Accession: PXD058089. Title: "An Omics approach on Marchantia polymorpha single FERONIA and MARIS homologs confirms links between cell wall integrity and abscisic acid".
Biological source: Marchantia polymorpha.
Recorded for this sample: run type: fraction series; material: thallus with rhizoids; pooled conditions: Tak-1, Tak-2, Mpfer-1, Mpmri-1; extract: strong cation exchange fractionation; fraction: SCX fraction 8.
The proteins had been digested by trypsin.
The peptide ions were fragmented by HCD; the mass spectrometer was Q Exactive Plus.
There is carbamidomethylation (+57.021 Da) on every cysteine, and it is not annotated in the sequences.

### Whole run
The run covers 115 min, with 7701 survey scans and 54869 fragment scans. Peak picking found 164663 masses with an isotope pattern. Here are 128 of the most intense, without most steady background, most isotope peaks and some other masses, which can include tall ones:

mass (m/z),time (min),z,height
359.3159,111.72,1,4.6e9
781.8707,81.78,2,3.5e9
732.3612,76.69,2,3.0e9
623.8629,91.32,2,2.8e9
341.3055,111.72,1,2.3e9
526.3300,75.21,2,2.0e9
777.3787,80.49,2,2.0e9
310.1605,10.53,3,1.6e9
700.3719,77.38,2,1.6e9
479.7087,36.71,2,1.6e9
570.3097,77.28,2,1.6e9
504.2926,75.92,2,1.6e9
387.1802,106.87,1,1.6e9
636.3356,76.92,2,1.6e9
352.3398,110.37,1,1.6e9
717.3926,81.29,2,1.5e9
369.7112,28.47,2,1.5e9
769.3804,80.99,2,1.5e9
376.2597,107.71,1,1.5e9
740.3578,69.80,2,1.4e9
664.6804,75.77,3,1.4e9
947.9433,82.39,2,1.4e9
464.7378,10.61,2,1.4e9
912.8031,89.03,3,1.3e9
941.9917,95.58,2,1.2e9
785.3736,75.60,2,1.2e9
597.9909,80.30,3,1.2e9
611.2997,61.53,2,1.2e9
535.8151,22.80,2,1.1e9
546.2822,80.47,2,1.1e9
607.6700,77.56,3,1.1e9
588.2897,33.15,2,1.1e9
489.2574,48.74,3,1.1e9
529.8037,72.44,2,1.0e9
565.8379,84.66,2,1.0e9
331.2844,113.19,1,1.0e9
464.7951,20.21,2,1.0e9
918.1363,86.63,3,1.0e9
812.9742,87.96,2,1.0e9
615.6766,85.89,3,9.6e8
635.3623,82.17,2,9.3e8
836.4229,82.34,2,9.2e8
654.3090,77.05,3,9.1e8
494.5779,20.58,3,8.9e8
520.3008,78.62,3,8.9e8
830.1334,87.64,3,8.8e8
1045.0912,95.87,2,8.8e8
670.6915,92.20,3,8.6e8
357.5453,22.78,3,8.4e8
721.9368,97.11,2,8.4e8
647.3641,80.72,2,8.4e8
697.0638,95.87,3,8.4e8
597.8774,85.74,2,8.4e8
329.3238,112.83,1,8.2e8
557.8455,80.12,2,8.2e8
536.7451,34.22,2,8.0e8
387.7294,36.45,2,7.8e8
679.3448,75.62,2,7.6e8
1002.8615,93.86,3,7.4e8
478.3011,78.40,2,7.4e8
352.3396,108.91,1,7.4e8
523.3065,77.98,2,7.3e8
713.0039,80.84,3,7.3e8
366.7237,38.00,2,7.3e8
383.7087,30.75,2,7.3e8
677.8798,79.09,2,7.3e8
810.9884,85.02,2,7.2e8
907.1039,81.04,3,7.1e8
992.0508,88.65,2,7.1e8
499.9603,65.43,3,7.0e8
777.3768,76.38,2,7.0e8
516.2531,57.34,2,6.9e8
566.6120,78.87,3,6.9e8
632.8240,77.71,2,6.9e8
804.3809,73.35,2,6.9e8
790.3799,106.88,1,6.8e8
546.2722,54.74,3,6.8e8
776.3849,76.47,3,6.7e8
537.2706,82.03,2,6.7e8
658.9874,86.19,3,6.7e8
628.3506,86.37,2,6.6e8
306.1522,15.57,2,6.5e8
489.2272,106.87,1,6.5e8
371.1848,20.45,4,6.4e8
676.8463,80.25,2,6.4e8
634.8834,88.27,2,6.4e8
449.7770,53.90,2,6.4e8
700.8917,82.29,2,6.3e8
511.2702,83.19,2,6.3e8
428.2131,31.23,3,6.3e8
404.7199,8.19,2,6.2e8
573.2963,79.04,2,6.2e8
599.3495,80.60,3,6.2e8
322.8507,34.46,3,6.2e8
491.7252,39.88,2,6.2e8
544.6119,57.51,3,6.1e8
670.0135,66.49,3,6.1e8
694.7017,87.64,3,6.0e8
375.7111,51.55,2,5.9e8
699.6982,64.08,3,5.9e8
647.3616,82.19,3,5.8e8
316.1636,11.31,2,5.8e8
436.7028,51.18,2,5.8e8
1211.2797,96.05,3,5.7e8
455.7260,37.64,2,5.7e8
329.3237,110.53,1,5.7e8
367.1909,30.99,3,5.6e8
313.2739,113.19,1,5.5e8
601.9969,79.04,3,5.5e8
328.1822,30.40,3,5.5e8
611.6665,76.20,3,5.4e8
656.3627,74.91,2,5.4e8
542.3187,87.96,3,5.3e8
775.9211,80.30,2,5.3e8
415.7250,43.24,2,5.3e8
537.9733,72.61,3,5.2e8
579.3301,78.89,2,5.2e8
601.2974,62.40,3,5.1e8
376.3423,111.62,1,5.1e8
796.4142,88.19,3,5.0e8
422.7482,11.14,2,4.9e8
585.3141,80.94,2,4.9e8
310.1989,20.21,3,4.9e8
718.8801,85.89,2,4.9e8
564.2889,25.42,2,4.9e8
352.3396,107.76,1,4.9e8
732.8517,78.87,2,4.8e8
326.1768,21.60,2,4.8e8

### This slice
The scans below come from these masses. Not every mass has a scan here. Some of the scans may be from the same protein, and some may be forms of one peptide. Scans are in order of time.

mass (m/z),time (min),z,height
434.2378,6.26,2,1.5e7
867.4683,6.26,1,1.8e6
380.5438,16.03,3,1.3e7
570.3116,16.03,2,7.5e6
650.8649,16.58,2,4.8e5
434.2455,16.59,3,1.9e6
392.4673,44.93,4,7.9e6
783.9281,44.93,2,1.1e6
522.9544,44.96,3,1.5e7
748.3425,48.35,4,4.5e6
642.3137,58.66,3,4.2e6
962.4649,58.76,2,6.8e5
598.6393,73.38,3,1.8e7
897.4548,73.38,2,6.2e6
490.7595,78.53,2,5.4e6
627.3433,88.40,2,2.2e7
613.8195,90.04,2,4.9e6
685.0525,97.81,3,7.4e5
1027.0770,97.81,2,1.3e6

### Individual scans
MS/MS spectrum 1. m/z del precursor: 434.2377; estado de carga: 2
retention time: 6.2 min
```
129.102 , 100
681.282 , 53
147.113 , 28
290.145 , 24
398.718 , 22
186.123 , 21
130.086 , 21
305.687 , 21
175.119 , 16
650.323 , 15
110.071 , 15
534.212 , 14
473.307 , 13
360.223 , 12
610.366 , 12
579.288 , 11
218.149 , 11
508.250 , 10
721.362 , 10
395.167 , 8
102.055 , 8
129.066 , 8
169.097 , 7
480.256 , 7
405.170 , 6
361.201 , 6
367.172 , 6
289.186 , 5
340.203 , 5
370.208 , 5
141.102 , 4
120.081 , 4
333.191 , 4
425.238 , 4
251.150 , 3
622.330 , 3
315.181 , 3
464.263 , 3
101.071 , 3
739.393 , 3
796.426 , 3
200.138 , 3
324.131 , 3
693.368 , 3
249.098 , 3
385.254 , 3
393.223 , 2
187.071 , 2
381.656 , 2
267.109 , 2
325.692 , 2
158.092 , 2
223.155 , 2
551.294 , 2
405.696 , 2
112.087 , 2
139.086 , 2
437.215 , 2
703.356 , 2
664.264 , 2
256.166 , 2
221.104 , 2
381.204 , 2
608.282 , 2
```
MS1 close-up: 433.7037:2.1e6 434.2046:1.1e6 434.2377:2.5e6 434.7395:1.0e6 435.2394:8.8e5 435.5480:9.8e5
Proposed peptide: AGEHLAAAK
Certainty: 0.99
Alternative assignments: none close
Protein: Uncharacterized protein (Mp_5g23710, A0AAF6BLK4)
Peak assignments: 101.071 a2 | 102.055 imm(E) | 110.071 imm(H) | 129.066 b2 | 129.102 y1-H2O | 130.086 y1-NH3 | 147.113 y1 | 187.071 int(GE) | 200.138 y2-H2O | 218.149 y2 | 223.155 int(HL-CO) | 249.098 int(EH-H2O) | 251.150 int(HL) | 256.166 int(LAA) | 267.109 int(EH) | 289.186 y3 | 290.145 b6++ | 305.687 y6++ | 324.131 int(GEH) | 360.223 y4 | 361.201 y7-H2O++ | 367.172 a4 | 370.208 y7++ | 393.223 int(HLAA) | 395.167 b4 | 398.718 y8++ | 437.215 int(GEHL) | 473.307 y5 | 480.256 a5 | 508.250 b5 | 551.294 a6 | 579.288 b6 | 610.366 y6 | 622.330 a7 | 650.323 b7 | 693.368 a8 | 703.356 b8-H2O | 721.362 b8 | 796.426 y8

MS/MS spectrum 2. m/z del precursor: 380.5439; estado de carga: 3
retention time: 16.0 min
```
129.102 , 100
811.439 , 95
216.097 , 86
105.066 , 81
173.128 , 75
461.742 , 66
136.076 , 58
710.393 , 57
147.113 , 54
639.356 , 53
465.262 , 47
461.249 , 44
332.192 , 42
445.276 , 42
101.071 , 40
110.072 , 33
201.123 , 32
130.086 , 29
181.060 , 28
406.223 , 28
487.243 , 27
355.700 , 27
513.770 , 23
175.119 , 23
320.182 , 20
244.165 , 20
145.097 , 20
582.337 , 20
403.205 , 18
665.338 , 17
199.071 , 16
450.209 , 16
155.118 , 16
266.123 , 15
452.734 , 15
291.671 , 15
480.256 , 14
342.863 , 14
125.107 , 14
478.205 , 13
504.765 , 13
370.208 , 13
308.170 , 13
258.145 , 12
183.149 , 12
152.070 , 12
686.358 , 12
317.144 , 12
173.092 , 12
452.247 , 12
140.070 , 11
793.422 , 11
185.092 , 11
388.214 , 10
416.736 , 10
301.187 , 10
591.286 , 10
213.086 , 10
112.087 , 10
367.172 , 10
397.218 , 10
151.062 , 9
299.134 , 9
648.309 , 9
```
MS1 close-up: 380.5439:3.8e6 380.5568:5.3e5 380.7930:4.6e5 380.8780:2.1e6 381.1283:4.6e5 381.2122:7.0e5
Proposed peptide: LSQTAGHLGQK
Certainty: 0.99
Alternative assignments: none close
Protein: Uncharacterized protein (Mp_5g23710, A0AAF6BLK4)
Peak assignments: 101.071 imm(Q) | 110.072 imm(H) | 129.102 y1-H2O | 130.086 y1-NH3 | 145.097 int(TA-CO) | 147.113 y1 | 173.092 int(TA) | 173.128 a2 | 201.123 b2 | 216.097 int(SQ) | 258.145 y2-NH3 | 266.123 int(AGH) | 291.671 y5++ | 299.134 int(SQT-H2O) | 301.187 a3 | 308.170 int(GHL) | 317.144 int(SQT) | 320.182 y6++ | 332.192 y3 | 355.700 y7++ | 367.172 int(TAGH) | 397.218 y8-H2O++ | 406.223 y8++ | 445.276 y4 | 461.249 y9-H2O++ | 461.742 y9-NH3++ | 504.765 y10-H2O++ | 513.770 y10++ | 582.337 y5 | 639.356 y6 | 710.393 y7 | 811.439 y8

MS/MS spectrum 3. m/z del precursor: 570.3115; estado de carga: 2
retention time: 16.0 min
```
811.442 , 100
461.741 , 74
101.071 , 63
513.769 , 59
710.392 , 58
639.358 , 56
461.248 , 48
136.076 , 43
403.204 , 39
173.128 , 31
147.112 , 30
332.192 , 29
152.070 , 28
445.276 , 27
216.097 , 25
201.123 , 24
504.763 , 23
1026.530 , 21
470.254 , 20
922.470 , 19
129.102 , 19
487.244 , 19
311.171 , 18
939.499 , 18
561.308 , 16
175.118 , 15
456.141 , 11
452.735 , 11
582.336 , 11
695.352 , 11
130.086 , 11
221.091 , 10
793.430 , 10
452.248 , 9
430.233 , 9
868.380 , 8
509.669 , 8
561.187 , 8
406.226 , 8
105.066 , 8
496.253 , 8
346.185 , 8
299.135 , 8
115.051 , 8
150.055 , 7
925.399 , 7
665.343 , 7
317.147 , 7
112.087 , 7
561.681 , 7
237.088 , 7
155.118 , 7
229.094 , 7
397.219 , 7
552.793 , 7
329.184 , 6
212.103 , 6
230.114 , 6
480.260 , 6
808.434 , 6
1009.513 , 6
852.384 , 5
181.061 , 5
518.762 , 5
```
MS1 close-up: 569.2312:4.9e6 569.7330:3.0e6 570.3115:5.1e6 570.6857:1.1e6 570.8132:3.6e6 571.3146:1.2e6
The same neutral mass as scan 2, at another charge and at about the same time. The peaks in common include scan 2's y3, y4, y5, y6, y7, y8, y8++ and y10++.
Proposed peptide: LSQTAGHLGQK
Certainty: 0.99
Alternative assignments: none close
Protein: Uncharacterized protein (Mp_5g23710, A0AAF6BLK4)
Peak assignments: 101.071 imm(Q) | 129.102 y1-H2O | 130.086 y1-NH3 | 147.112 y1 | 173.128 a2 | 201.123 b2 | 212.103 int(QT-H2O) | 216.097 int(SQ) | 230.114 int(QT) | 299.135 int(SQT-H2O) | 311.171 b3-H2O | 317.147 int(SQT) | 329.184 b3 | 332.192 y3 | 397.219 y8-H2O++ | 406.226 y8++ | 430.233 b4 | 445.276 y4 | 461.248 y9-H2O++ | 461.741 y9-NH3++ | 470.254 y9++ | 504.763 y10-H2O++ | 513.769 y10++ | 561.308 precursor-H2O++ | 582.336 y5 | 639.358 y6 | 695.352 b7 | 710.392 y7 | 793.430 y8-H2O | 808.434 b8 | 811.442 y8 | 922.470 y9-NH3 | 939.499 y9 | 1009.513 y10-NH3 | 1026.530 y10

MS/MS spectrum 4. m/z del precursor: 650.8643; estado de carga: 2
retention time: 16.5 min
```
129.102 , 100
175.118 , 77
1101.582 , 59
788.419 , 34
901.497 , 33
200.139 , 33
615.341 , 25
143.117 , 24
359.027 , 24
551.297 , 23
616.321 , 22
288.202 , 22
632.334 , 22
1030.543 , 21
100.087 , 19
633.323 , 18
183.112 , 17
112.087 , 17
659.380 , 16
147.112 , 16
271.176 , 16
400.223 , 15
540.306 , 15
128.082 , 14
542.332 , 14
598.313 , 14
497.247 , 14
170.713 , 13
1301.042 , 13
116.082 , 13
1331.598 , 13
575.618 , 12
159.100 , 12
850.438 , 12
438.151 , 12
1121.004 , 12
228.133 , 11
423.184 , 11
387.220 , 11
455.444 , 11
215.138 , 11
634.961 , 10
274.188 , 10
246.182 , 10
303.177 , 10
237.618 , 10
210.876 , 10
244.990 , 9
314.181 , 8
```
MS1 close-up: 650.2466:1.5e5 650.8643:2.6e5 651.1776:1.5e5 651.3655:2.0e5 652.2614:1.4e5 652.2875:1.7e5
Proposed peptide: AKAEIEEVKQR
Certainty: 0.99
Alternative assignments: none close
Protein: Uncharacterized protein (AXG93_531s1140, A0A176VQR3)
Peak assignments: 112.087 imm(R-NH3) | 175.118 y1 | 183.112 b2-NH3 | 200.139 b2 | 271.176 b3 | 303.177 y2 | 400.223 b4 | 551.297 y9++ | 615.341 y10++ | 659.380 y5 | 788.419 y6 | 901.497 y7 | 1030.543 y8 | 1101.582 y9

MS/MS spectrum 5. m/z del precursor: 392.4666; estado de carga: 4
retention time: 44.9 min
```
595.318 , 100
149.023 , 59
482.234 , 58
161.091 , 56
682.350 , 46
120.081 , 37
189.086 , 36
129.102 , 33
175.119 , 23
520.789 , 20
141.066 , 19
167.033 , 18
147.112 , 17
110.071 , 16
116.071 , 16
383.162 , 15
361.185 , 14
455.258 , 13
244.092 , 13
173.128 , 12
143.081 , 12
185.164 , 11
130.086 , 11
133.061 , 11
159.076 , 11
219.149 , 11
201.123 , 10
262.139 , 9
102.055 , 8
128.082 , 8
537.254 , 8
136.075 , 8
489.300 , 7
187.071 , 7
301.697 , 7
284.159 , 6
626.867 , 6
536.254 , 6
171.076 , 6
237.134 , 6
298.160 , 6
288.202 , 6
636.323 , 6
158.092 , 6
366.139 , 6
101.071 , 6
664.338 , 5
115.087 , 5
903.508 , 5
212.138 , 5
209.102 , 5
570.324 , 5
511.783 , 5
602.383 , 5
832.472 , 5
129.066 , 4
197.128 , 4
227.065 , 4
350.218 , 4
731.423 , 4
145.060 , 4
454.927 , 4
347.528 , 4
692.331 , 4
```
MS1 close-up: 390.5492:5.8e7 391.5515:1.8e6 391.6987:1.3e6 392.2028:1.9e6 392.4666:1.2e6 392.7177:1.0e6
Proposed peptide: ADQLVHATEIKVDK
Certainty: 0.99
Alternative assignments: none close
Protein: Uncharacterized protein (AXG93_531s1140, A0A176VQR3)
Peak assignments: 101.071 imm(Q) | 102.055 imm(E) | 110.071 imm(H) | 129.102 y1-H2O | 130.086 y1-NH3 | 147.112 y1 | 159.076 a2 | 187.071 b2 | 262.139 y2 | 301.697 y5++ | 347.528 y9+++ | 350.218 int(LVH) | 489.300 y4 | 511.783 y9-H2O++ | 520.789 y9++ | 570.324 y10++ | 595.318 b11-NH3++ | 602.383 y5 | 626.867 y11++ | 664.338 b6 | 731.423 y6 | 832.472 y7 | 903.508 y8

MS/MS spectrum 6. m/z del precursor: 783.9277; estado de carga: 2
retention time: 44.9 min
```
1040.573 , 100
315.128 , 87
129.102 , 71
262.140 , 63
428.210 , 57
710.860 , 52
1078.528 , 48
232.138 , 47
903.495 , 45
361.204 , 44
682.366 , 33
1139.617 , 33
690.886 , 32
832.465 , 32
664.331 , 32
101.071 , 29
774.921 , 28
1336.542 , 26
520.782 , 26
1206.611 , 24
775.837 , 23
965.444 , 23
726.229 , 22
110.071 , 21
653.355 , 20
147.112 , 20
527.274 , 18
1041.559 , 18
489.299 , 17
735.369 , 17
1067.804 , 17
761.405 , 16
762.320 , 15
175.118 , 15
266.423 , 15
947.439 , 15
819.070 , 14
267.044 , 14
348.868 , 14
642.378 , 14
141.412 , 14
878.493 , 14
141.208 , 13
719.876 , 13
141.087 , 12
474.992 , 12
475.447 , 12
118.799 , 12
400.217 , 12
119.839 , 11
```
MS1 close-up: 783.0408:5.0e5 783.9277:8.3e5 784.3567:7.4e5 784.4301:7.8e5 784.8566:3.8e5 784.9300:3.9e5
The same neutral mass as scan 5, in a different charge state and at about the same time. Shared peaks include that scan's b6, y1, y2, y4, y7, y8 and y9++.
Proposed peptide: ADQLVHATEIKVDK
Certainty: 0.99
Alternative assignments: none close
Protein: Uncharacterized protein (AXG93_531s1140, A0A176VQR3)
Peak assignments: 101.071 imm(Q) | 110.071 imm(H) | 129.102 y1-H2O | 147.112 y1 | 262.140 y2 | 315.128 b3 | 361.204 y3 | 400.217 a4 | 428.210 b4 | 489.299 y4 | 520.782 y9++ | 527.274 b5 | 653.355 b12++ | 664.331 b6 | 682.366 y12-NH3++ | 690.886 y12++ | 710.860 b13++ | 735.369 b7 | 774.921 precursor-H2O++ | 832.465 y7 | 903.495 y8 | 947.439 b9-H2O | 965.444 b9 | 1040.573 y9 | 1078.528 b10 | 1139.617 y10 | 1206.611 b11

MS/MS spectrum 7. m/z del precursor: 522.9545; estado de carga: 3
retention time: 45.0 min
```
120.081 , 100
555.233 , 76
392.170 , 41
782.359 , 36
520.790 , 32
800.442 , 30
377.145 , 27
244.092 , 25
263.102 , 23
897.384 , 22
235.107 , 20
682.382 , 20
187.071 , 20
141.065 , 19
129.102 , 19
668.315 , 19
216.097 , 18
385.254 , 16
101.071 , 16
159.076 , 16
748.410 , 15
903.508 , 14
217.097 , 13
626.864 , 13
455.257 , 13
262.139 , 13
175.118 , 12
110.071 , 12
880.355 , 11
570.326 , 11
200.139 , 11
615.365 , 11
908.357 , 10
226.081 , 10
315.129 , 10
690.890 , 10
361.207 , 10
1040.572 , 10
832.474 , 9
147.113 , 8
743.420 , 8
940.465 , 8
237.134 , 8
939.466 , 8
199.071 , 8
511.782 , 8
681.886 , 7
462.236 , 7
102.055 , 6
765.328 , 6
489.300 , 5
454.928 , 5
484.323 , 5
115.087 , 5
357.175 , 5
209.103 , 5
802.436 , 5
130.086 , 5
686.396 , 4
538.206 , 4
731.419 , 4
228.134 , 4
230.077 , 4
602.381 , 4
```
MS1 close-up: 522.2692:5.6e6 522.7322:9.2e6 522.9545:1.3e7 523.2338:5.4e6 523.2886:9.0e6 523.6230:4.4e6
The same neutral mass as scan 6, in a different charge state and at about the same time. The peaks in common include that scan's y2, y3, y4, y7, y8, y9, y9++ and y12++.
Proposed peptide: ADQLVHATEIKVDK
Certainty: 0.99
Alternative assignments: none close
Protein: Uncharacterized protein (AXG93_531s1140, A0A176VQR3)
Peak assignments: 101.071 imm(Q) | 102.055 imm(E) | 110.071 imm(H) | 129.102 y1-H2O | 130.086 y1-NH3 | 147.113 y1 | 159.076 a2 | 187.071 b2 | 262.139 y2 | 315.129 b3 | 357.175 int(DQL) | 361.207 y3 | 489.300 y4 | 511.782 y9-H2O++ | 520.790 y9++ | 570.326 y10++ | 602.381 y5 | 626.864 y11++ | 681.886 y12-H2O++ | 682.382 y12-NH3++ | 690.890 y12++ | 731.419 y6 | 748.410 y13++ | 832.474 y7 | 903.508 y8 | 1040.572 y9
Probably mixed in: NEGGAMVPIR (2+, m/z 522.27): 175.118 y1 | 244.092 b2 | 385.254 y3 | 484.323 y4 | 615.365 y5 | 686.396 y6 | 743.420 y7 | 800.442 y8

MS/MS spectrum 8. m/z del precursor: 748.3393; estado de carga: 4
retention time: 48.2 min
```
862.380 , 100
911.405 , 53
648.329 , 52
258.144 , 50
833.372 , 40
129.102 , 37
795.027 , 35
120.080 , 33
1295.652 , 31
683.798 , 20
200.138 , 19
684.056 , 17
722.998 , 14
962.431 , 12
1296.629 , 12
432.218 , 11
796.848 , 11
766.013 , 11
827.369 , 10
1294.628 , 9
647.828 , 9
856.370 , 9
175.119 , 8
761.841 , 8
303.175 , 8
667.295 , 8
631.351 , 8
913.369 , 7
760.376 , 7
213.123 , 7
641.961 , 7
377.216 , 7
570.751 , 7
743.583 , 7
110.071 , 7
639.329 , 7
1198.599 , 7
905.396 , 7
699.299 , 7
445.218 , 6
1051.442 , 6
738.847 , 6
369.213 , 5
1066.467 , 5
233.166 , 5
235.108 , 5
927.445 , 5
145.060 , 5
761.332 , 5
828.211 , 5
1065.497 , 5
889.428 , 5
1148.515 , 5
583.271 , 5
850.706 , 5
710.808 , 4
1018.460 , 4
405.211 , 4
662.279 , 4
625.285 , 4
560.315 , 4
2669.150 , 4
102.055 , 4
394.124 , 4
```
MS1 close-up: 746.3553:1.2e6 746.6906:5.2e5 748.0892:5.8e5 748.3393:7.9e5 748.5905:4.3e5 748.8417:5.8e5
Proposed peptide: unassigned

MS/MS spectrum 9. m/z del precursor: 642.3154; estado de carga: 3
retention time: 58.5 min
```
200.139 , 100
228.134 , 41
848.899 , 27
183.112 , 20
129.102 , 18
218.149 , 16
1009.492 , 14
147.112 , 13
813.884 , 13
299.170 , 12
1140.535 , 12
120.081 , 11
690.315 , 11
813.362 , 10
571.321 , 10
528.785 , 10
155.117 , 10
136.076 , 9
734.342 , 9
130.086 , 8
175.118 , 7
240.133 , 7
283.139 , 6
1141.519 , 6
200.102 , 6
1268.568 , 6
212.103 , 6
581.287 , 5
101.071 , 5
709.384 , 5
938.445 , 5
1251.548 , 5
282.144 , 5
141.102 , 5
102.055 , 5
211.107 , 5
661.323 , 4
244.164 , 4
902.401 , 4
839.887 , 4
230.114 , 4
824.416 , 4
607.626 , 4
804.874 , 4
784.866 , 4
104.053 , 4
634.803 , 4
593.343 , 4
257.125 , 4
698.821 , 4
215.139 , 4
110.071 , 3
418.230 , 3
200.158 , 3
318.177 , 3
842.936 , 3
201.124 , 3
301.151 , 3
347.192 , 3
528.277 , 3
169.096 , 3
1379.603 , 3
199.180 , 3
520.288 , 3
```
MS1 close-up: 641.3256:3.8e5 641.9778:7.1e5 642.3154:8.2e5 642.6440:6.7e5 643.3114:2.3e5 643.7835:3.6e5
Proposed peptide: NLAGTAQQMANDKYAEAK at M+1
Certainty: 0.99
Alternative assignments: none close
Protein: Uncharacterized protein (Mp_5g23710, A0AAF6BLK4)
Peak assignments: 101.071 imm(Q) | 102.055 imm(E) | 104.053 imm(M) | 129.102 y1-H2O | 130.086 y1-NH3 | 136.076 imm(Y) | 147.112 y1 | 200.102 int(AQ) | 200.139 a2 | 201.124 y2-NH3 | 211.107 b2-NH3 | 212.103 int(AGT-H2O) | 218.149 y2 | 228.134 b2 | 230.114 int(AGT) | 257.125 int(QQ) | 282.144 b3-NH3 | 283.139 int(TAQ-H2O) | 299.170 b3 | 301.151 int(TAQ) | 347.192 y3 | 418.230 y4 | 528.277 b6 | 581.287 y5 | 634.803 y11++ | 690.315 y12-NH3++ | 698.821 y12++ | 709.384 y6 | 734.342 y13++ | 784.866 y14++ | 804.874 y15-NH3++ | 824.416 y7 | 839.887 y16-H2O++ | 848.899 y16++ | 938.445 y8 | 1009.492 y9 | 1140.535 y10 | 1251.548 y11-NH3 | 1379.603 y12-NH3

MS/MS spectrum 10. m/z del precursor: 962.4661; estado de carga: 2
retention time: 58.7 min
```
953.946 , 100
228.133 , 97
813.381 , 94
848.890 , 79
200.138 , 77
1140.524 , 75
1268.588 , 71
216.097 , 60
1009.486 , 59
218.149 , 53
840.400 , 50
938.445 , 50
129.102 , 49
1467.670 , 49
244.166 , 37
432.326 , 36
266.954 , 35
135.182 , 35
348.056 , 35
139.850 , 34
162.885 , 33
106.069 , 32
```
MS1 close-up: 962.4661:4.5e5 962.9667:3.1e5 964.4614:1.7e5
Proposed peptide: NLAGTAQQMANDKYAEAK
Certainty: 0.90
Alternative assignments: none close
Protein: Uncharacterized protein (Mp_5g23710, A0AAF6BLK4)
Peak assignments: 129.102 y1-H2O | 200.138 a2 | 218.149 y2 | 228.133 b2 | 813.381 y15++ | 840.400 y16-NH3++ | 848.890 y16++ | 938.445 y8 | 953.946 precursor-NH3++ | 1009.486 y9 | 1140.524 y10 | 1268.588 y11 | 1467.670 y13

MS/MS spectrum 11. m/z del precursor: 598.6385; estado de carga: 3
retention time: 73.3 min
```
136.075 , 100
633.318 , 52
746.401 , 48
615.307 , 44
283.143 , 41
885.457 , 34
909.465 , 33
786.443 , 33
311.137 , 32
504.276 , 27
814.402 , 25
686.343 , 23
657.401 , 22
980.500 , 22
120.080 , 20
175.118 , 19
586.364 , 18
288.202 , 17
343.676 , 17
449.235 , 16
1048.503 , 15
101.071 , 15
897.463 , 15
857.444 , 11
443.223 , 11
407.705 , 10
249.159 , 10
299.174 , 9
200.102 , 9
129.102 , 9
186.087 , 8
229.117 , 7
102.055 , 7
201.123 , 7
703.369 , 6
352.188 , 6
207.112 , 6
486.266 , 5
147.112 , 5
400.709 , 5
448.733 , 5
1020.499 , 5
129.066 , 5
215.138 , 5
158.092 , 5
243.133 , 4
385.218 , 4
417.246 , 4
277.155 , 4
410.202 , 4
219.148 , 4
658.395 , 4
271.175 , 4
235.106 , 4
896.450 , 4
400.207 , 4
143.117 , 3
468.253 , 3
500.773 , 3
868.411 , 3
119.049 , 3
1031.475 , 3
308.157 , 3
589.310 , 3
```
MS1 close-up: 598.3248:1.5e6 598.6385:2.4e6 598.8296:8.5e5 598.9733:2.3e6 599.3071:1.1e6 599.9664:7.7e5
Proposed peptide: RVETEAQAYLESEIR
Certainty: 0.99
Alternative assignments: none close
Protein: Uncharacterized protein (AXG93_531s1140, A0A176VQR3)
Peak assignments: 101.071 imm(Q) | 102.055 imm(E) | 120.080 b2-NH3++ | 136.075 imm(Y) | 158.092 y1-NH3 | 175.118 y1 | 200.102 int(AQ) | 201.123 int(VE-CO) | 207.112 int(AY-CO) | 215.138 int(LE-CO) | 229.117 int(VE) | 235.106 int(AY) | 243.133 int(LE) | 249.159 int(YL-CO) | 271.175 y2-NH3 | 277.155 int(YL) | 288.202 y2 | 308.157 b5++ | 343.676 b6++ | 385.218 b3 | 407.705 b7++ | 417.246 y3 | 443.223 b8++ | 468.253 b4-H2O | 486.266 b4 | 504.276 y4 | 615.307 b5 | 633.318 y5 | 686.343 b6 | 746.401 y6 | 814.402 b7 | 868.411 b8-NH3 | 909.465 y7 | 980.500 y8 | 1031.475 b9-NH3 | 1048.503 b9
Probably mixed in: YFVEAGAIAVR (2+, m/z 598.33): 311.137 b2 | 410.202 b3 | 586.364 y6 | 657.401 y7 | 786.443 y8

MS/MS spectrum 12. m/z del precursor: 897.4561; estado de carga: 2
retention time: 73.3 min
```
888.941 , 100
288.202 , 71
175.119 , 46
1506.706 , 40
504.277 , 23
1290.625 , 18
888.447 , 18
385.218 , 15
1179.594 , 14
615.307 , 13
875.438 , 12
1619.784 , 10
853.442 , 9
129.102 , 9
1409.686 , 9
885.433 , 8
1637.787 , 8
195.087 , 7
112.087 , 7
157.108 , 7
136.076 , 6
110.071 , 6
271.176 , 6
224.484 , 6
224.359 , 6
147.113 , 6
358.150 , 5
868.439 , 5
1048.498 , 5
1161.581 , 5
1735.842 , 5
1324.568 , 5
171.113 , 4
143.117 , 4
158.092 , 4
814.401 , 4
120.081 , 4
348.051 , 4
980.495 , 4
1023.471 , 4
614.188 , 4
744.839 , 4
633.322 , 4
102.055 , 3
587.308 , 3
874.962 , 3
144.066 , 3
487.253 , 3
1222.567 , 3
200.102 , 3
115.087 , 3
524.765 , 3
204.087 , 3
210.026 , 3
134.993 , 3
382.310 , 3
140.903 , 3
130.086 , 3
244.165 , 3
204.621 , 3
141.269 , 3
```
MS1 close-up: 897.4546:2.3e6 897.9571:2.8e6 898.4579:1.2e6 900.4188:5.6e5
The same neutral mass as scan 11, at another charge and at about the same time. The peaks in common include that scan's b5, b7, b9, y1, y2, y4, y5 and y8.
Proposed peptide: RVETEAQAYLESEIR
Certainty: 0.99
Alternative assignments: none close
Protein: Uncharacterized protein (AXG93_531s1140, A0A176VQR3)
Peak assignments: 102.055 imm(E) | 112.087 imm(R-NH3) | 136.076 imm(Y) | 157.108 y1-H2O | 158.092 y1-NH3 | 175.119 y1 | 200.102 int(AQ) | 271.176 y2-NH3 | 288.202 y2 | 385.218 b3 | 487.253 y4-NH3 | 504.277 y4 | 587.308 a5 | 615.307 b5 | 633.322 y5 | 744.839 b13-H2O++ | 814.401 b7 | 885.433 b8 | 888.447 precursor-H2O++ | 888.941 precursor-NH3++ | 980.495 y8 | 1048.498 b9 | 1161.581 b10 | 1179.594 y10 | 1290.625 b11 | 1409.686 y12 | 1506.706 b13 | 1619.784 b14 | 1637.787 y14

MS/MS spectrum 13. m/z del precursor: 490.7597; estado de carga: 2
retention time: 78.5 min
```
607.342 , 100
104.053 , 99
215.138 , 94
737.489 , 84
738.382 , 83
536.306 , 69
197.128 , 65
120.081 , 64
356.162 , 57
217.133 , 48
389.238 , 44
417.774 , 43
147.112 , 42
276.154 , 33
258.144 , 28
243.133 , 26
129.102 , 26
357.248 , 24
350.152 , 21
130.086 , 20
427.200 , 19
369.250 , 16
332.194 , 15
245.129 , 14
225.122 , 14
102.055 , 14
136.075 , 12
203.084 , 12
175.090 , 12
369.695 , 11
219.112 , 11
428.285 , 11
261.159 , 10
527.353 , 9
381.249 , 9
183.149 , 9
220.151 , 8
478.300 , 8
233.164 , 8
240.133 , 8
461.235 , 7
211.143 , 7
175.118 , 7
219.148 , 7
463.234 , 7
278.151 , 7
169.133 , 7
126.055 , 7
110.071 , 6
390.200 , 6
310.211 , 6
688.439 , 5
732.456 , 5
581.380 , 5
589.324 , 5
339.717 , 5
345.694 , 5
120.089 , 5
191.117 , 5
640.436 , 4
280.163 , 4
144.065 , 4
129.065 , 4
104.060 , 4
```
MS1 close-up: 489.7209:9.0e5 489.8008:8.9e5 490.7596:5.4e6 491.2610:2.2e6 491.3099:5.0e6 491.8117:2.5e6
Proposed peptide: ELMAFLEK
Certainty: 0.99
Alternative assignments: none close
Protein: SOUL heme-binding protein (AXG93_411s1090, A0A176VGZ4)
Peak assignments: 102.055 a1 | 104.053 imm(M) | 120.081 imm(F) | 129.102 y1-H2O | 130.086 y1-NH3 | 147.112 y1 | 175.090 int(MA-CO) | 191.117 int(AF-CO) | 203.084 int(MA) | 215.138 a2 | 219.112 int(AF) | 225.122 b2-H2O | 233.164 int(FL-CO) | 243.133 b2 | 258.144 y2-H2O | 261.159 int(FL) | 276.154 y2 | 332.194 int(AFL) | 350.152 int(MAF) | 356.162 b3-H2O | 369.695 y6++ | 389.238 y3 | 390.200 int(FLE) | 427.200 b4-H2O | 461.235 int(AFLE) | 463.234 int(LMAF) | 536.306 y4 | 607.342 y5 | 738.382 y6
Probably mixed in: FPPIVAPIK (2+, m/z 491.31): 245.129 b2 | 357.248 y3 | 428.285 y4 | 527.353 y5 | 640.436 y6 | 737.489 y7

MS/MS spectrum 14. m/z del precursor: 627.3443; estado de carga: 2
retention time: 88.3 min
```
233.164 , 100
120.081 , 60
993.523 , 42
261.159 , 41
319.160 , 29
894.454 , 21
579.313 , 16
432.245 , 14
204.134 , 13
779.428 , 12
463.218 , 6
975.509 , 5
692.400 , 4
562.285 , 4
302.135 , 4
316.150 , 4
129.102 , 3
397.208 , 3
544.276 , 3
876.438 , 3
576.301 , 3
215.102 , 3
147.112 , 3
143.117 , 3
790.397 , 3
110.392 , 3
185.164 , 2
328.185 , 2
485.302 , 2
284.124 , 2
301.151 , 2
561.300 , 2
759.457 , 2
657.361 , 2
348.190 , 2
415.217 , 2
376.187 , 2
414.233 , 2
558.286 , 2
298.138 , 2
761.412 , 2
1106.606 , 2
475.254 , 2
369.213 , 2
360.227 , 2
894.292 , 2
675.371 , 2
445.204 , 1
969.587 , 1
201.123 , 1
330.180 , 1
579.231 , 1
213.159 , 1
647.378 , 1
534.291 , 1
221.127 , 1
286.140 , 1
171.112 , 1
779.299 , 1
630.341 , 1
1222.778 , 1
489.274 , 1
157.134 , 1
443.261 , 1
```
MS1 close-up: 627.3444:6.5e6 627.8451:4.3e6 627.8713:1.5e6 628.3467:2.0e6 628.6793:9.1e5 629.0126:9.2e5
Proposed peptide: unknown

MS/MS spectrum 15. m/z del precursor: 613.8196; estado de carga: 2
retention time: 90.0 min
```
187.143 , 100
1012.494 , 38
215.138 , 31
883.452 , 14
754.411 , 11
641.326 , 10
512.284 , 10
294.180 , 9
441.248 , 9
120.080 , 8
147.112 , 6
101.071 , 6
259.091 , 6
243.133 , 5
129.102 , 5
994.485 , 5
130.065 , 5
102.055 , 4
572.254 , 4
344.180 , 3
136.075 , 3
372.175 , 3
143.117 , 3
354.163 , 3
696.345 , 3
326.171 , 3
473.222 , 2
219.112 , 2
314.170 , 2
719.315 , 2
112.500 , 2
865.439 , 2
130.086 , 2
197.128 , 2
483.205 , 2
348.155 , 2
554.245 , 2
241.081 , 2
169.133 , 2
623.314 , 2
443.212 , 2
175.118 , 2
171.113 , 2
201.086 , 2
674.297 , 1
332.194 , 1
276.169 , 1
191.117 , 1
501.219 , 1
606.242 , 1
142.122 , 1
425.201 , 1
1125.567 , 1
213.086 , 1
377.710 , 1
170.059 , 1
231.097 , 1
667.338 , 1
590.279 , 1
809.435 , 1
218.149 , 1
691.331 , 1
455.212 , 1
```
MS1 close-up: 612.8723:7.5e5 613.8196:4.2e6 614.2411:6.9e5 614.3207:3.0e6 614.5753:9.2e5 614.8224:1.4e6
Proposed peptide: TLEEIEAFFK
Certainty: 0.99
Alternative assignments: none close
Protein: Major facilitator superfamily (MFS) profile domain-containing protein (Mp_1g02000, A0AAF6AKK5)
Peak assignments: 102.055 imm(E) | 120.080 imm(F) | 129.102 y1-H2O | 130.086 y1-NH3 | 147.112 y1 | 187.143 a2 | 191.117 int(AF-CO) | 197.128 b2-H2O | 201.086 int(EA) | 215.138 b2 | 219.112 int(AF) | 231.097 int(EE-CO) | 241.081 int(EE-H2O) | 243.133 int(LE) | 259.091 int(EE) | 276.169 y2-H2O | 294.180 y2 | 314.170 int(IEA) | 326.171 b3-H2O | 344.180 b3 | 348.155 int(EAF) | 354.163 int(LEE-H2O) | 372.175 int(LEE) | 377.710 y6++ | 441.248 y3 | 443.212 int(EIEA) | 455.212 b4-H2O | 473.222 b4 | 501.219 int(EEIE) | 512.284 y4 | 623.314 y5-H2O | 641.326 y5 | 754.411 y6 | 865.439 y7-H2O | 883.452 y7 | 994.485 y8-H2O | 1012.494 y8 | 1125.567 y9

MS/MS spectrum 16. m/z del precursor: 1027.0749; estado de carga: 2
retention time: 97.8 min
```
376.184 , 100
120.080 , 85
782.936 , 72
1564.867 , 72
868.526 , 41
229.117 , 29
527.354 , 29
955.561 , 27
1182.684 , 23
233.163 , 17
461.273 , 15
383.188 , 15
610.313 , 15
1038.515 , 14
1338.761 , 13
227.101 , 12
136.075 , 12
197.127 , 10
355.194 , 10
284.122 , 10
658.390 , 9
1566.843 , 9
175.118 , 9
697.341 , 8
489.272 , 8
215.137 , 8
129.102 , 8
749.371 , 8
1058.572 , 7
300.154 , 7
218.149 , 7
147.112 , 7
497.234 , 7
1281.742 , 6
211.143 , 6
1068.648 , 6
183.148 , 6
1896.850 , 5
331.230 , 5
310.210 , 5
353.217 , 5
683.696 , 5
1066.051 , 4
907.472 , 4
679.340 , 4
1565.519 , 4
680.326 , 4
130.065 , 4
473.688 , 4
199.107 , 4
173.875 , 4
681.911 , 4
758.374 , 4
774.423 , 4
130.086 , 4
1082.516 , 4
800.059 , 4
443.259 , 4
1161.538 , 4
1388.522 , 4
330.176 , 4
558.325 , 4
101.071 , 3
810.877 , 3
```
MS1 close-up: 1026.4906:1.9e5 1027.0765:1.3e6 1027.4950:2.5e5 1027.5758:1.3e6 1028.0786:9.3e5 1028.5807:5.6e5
Proposed peptide: LDFIPEGVNLSPIMPVLAK
Certainty: 0.99
Alternative assignments: none close
Protein: Protein kinase domain-containing protein (AXG93_4905s1280, A0A176VHJ8)
Peak assignments: 120.080 imm(F) | 129.102 y1-H2O | 130.086 y1-NH3 | 147.112 y1 | 183.148 int(IP-CO) | 197.127 int(PV) | 199.107 int(PE-CO) | 211.143 int(IP) | 218.149 y2 | 227.101 int(PE) | 229.117 b2 | 284.122 int(PEG) | 310.210 int(PVL) | 331.230 y3 | 376.184 b3 | 383.188 int(PEGV) | 461.273 a4 | 489.272 b4 | 497.234 int(PEGVN) | 527.354 y5 | 610.313 int(PEGVNL) | 658.390 y6 | 774.423 y15-NH3++ | 782.936 y15++ | 868.526 y8 | 955.561 y9 | 1068.648 y10 | 1182.684 y11 | 1281.742 y12 | 1338.761 y13 | 1564.867 y15

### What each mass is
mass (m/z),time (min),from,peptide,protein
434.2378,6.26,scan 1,AGEHLAAAK,Uncharacterized protein (A0AAF6BLK4)
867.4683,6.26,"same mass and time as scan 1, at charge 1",AGEHLAAAK,Uncharacterized protein (A0AAF6BLK4)
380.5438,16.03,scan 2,LSQTAGHLGQK,Uncharacterized protein (A0AAF6BLK4)
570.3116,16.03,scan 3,LSQTAGHLGQK,Uncharacterized protein (A0AAF6BLK4)
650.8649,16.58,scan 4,AKAEIEEVKQR,Uncharacterized protein (A0A176VQR3)
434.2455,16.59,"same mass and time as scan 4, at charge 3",AKAEIEEVKQR,Uncharacterized protein (A0A176VQR3)
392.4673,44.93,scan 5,ADQLVHATEIKVDK,Uncharacterized protein (A0A176VQR3)
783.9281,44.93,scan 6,ADQLVHATEIKVDK,Uncharacterized protein (A0A176VQR3)
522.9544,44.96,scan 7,ADQLVHATEIKVDK,Uncharacterized protein (A0A176VQR3)
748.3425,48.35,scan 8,no label,-
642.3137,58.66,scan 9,NLAGTAQQMANDKYAEAK at M+1,Uncharacterized protein (A0AAF6BLK4)
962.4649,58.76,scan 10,NLAGTAQQMANDKYAEAK,Uncharacterized protein (A0AAF6BLK4)
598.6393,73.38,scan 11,RVETEAQAYLESEIR,Uncharacterized protein (A0A176VQR3)
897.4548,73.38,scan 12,RVETEAQAYLESEIR,Uncharacterized protein (A0A176VQR3)
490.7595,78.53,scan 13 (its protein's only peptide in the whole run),ELMAFLEK,SOUL heme-binding protein (A0A176VGZ4) (rests on one peptide)
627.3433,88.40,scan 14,no label,-
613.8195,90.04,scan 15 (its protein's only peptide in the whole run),TLEEIEAFFK,Major facilitator superfamily (MFS) profile domain-containing protein (A0AAF6AKK5) (rests on one peptide)
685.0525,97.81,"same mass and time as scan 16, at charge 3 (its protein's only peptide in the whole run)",LDFIPEGVNLSPIMPVLAK,Protein kinase domain-containing protein (A0A176VHJ8) (rests on one peptide)
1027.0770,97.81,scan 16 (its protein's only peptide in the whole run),LDFIPEGVNLSPIMPVLAK,Protein kinase domain-containing protein (A0A176VHJ8) (rests on one peptide)

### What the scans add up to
- Scans 1, 2, 3, 9 and 10: 3 peptides of Uncharacterized protein (Mp_5g23710, A0AAF6BLK4). These scans cover residues 155-172, 218-226 and 295-305 of its 319 residues.
- Scans 4, 5, 6, 7, 11 and 12: 3 peptides of Uncharacterized protein (AXG93_531s1140, A0A176VQR3). These scans cover residues 110-124, 159-172 and 206-216 of its 254 residues.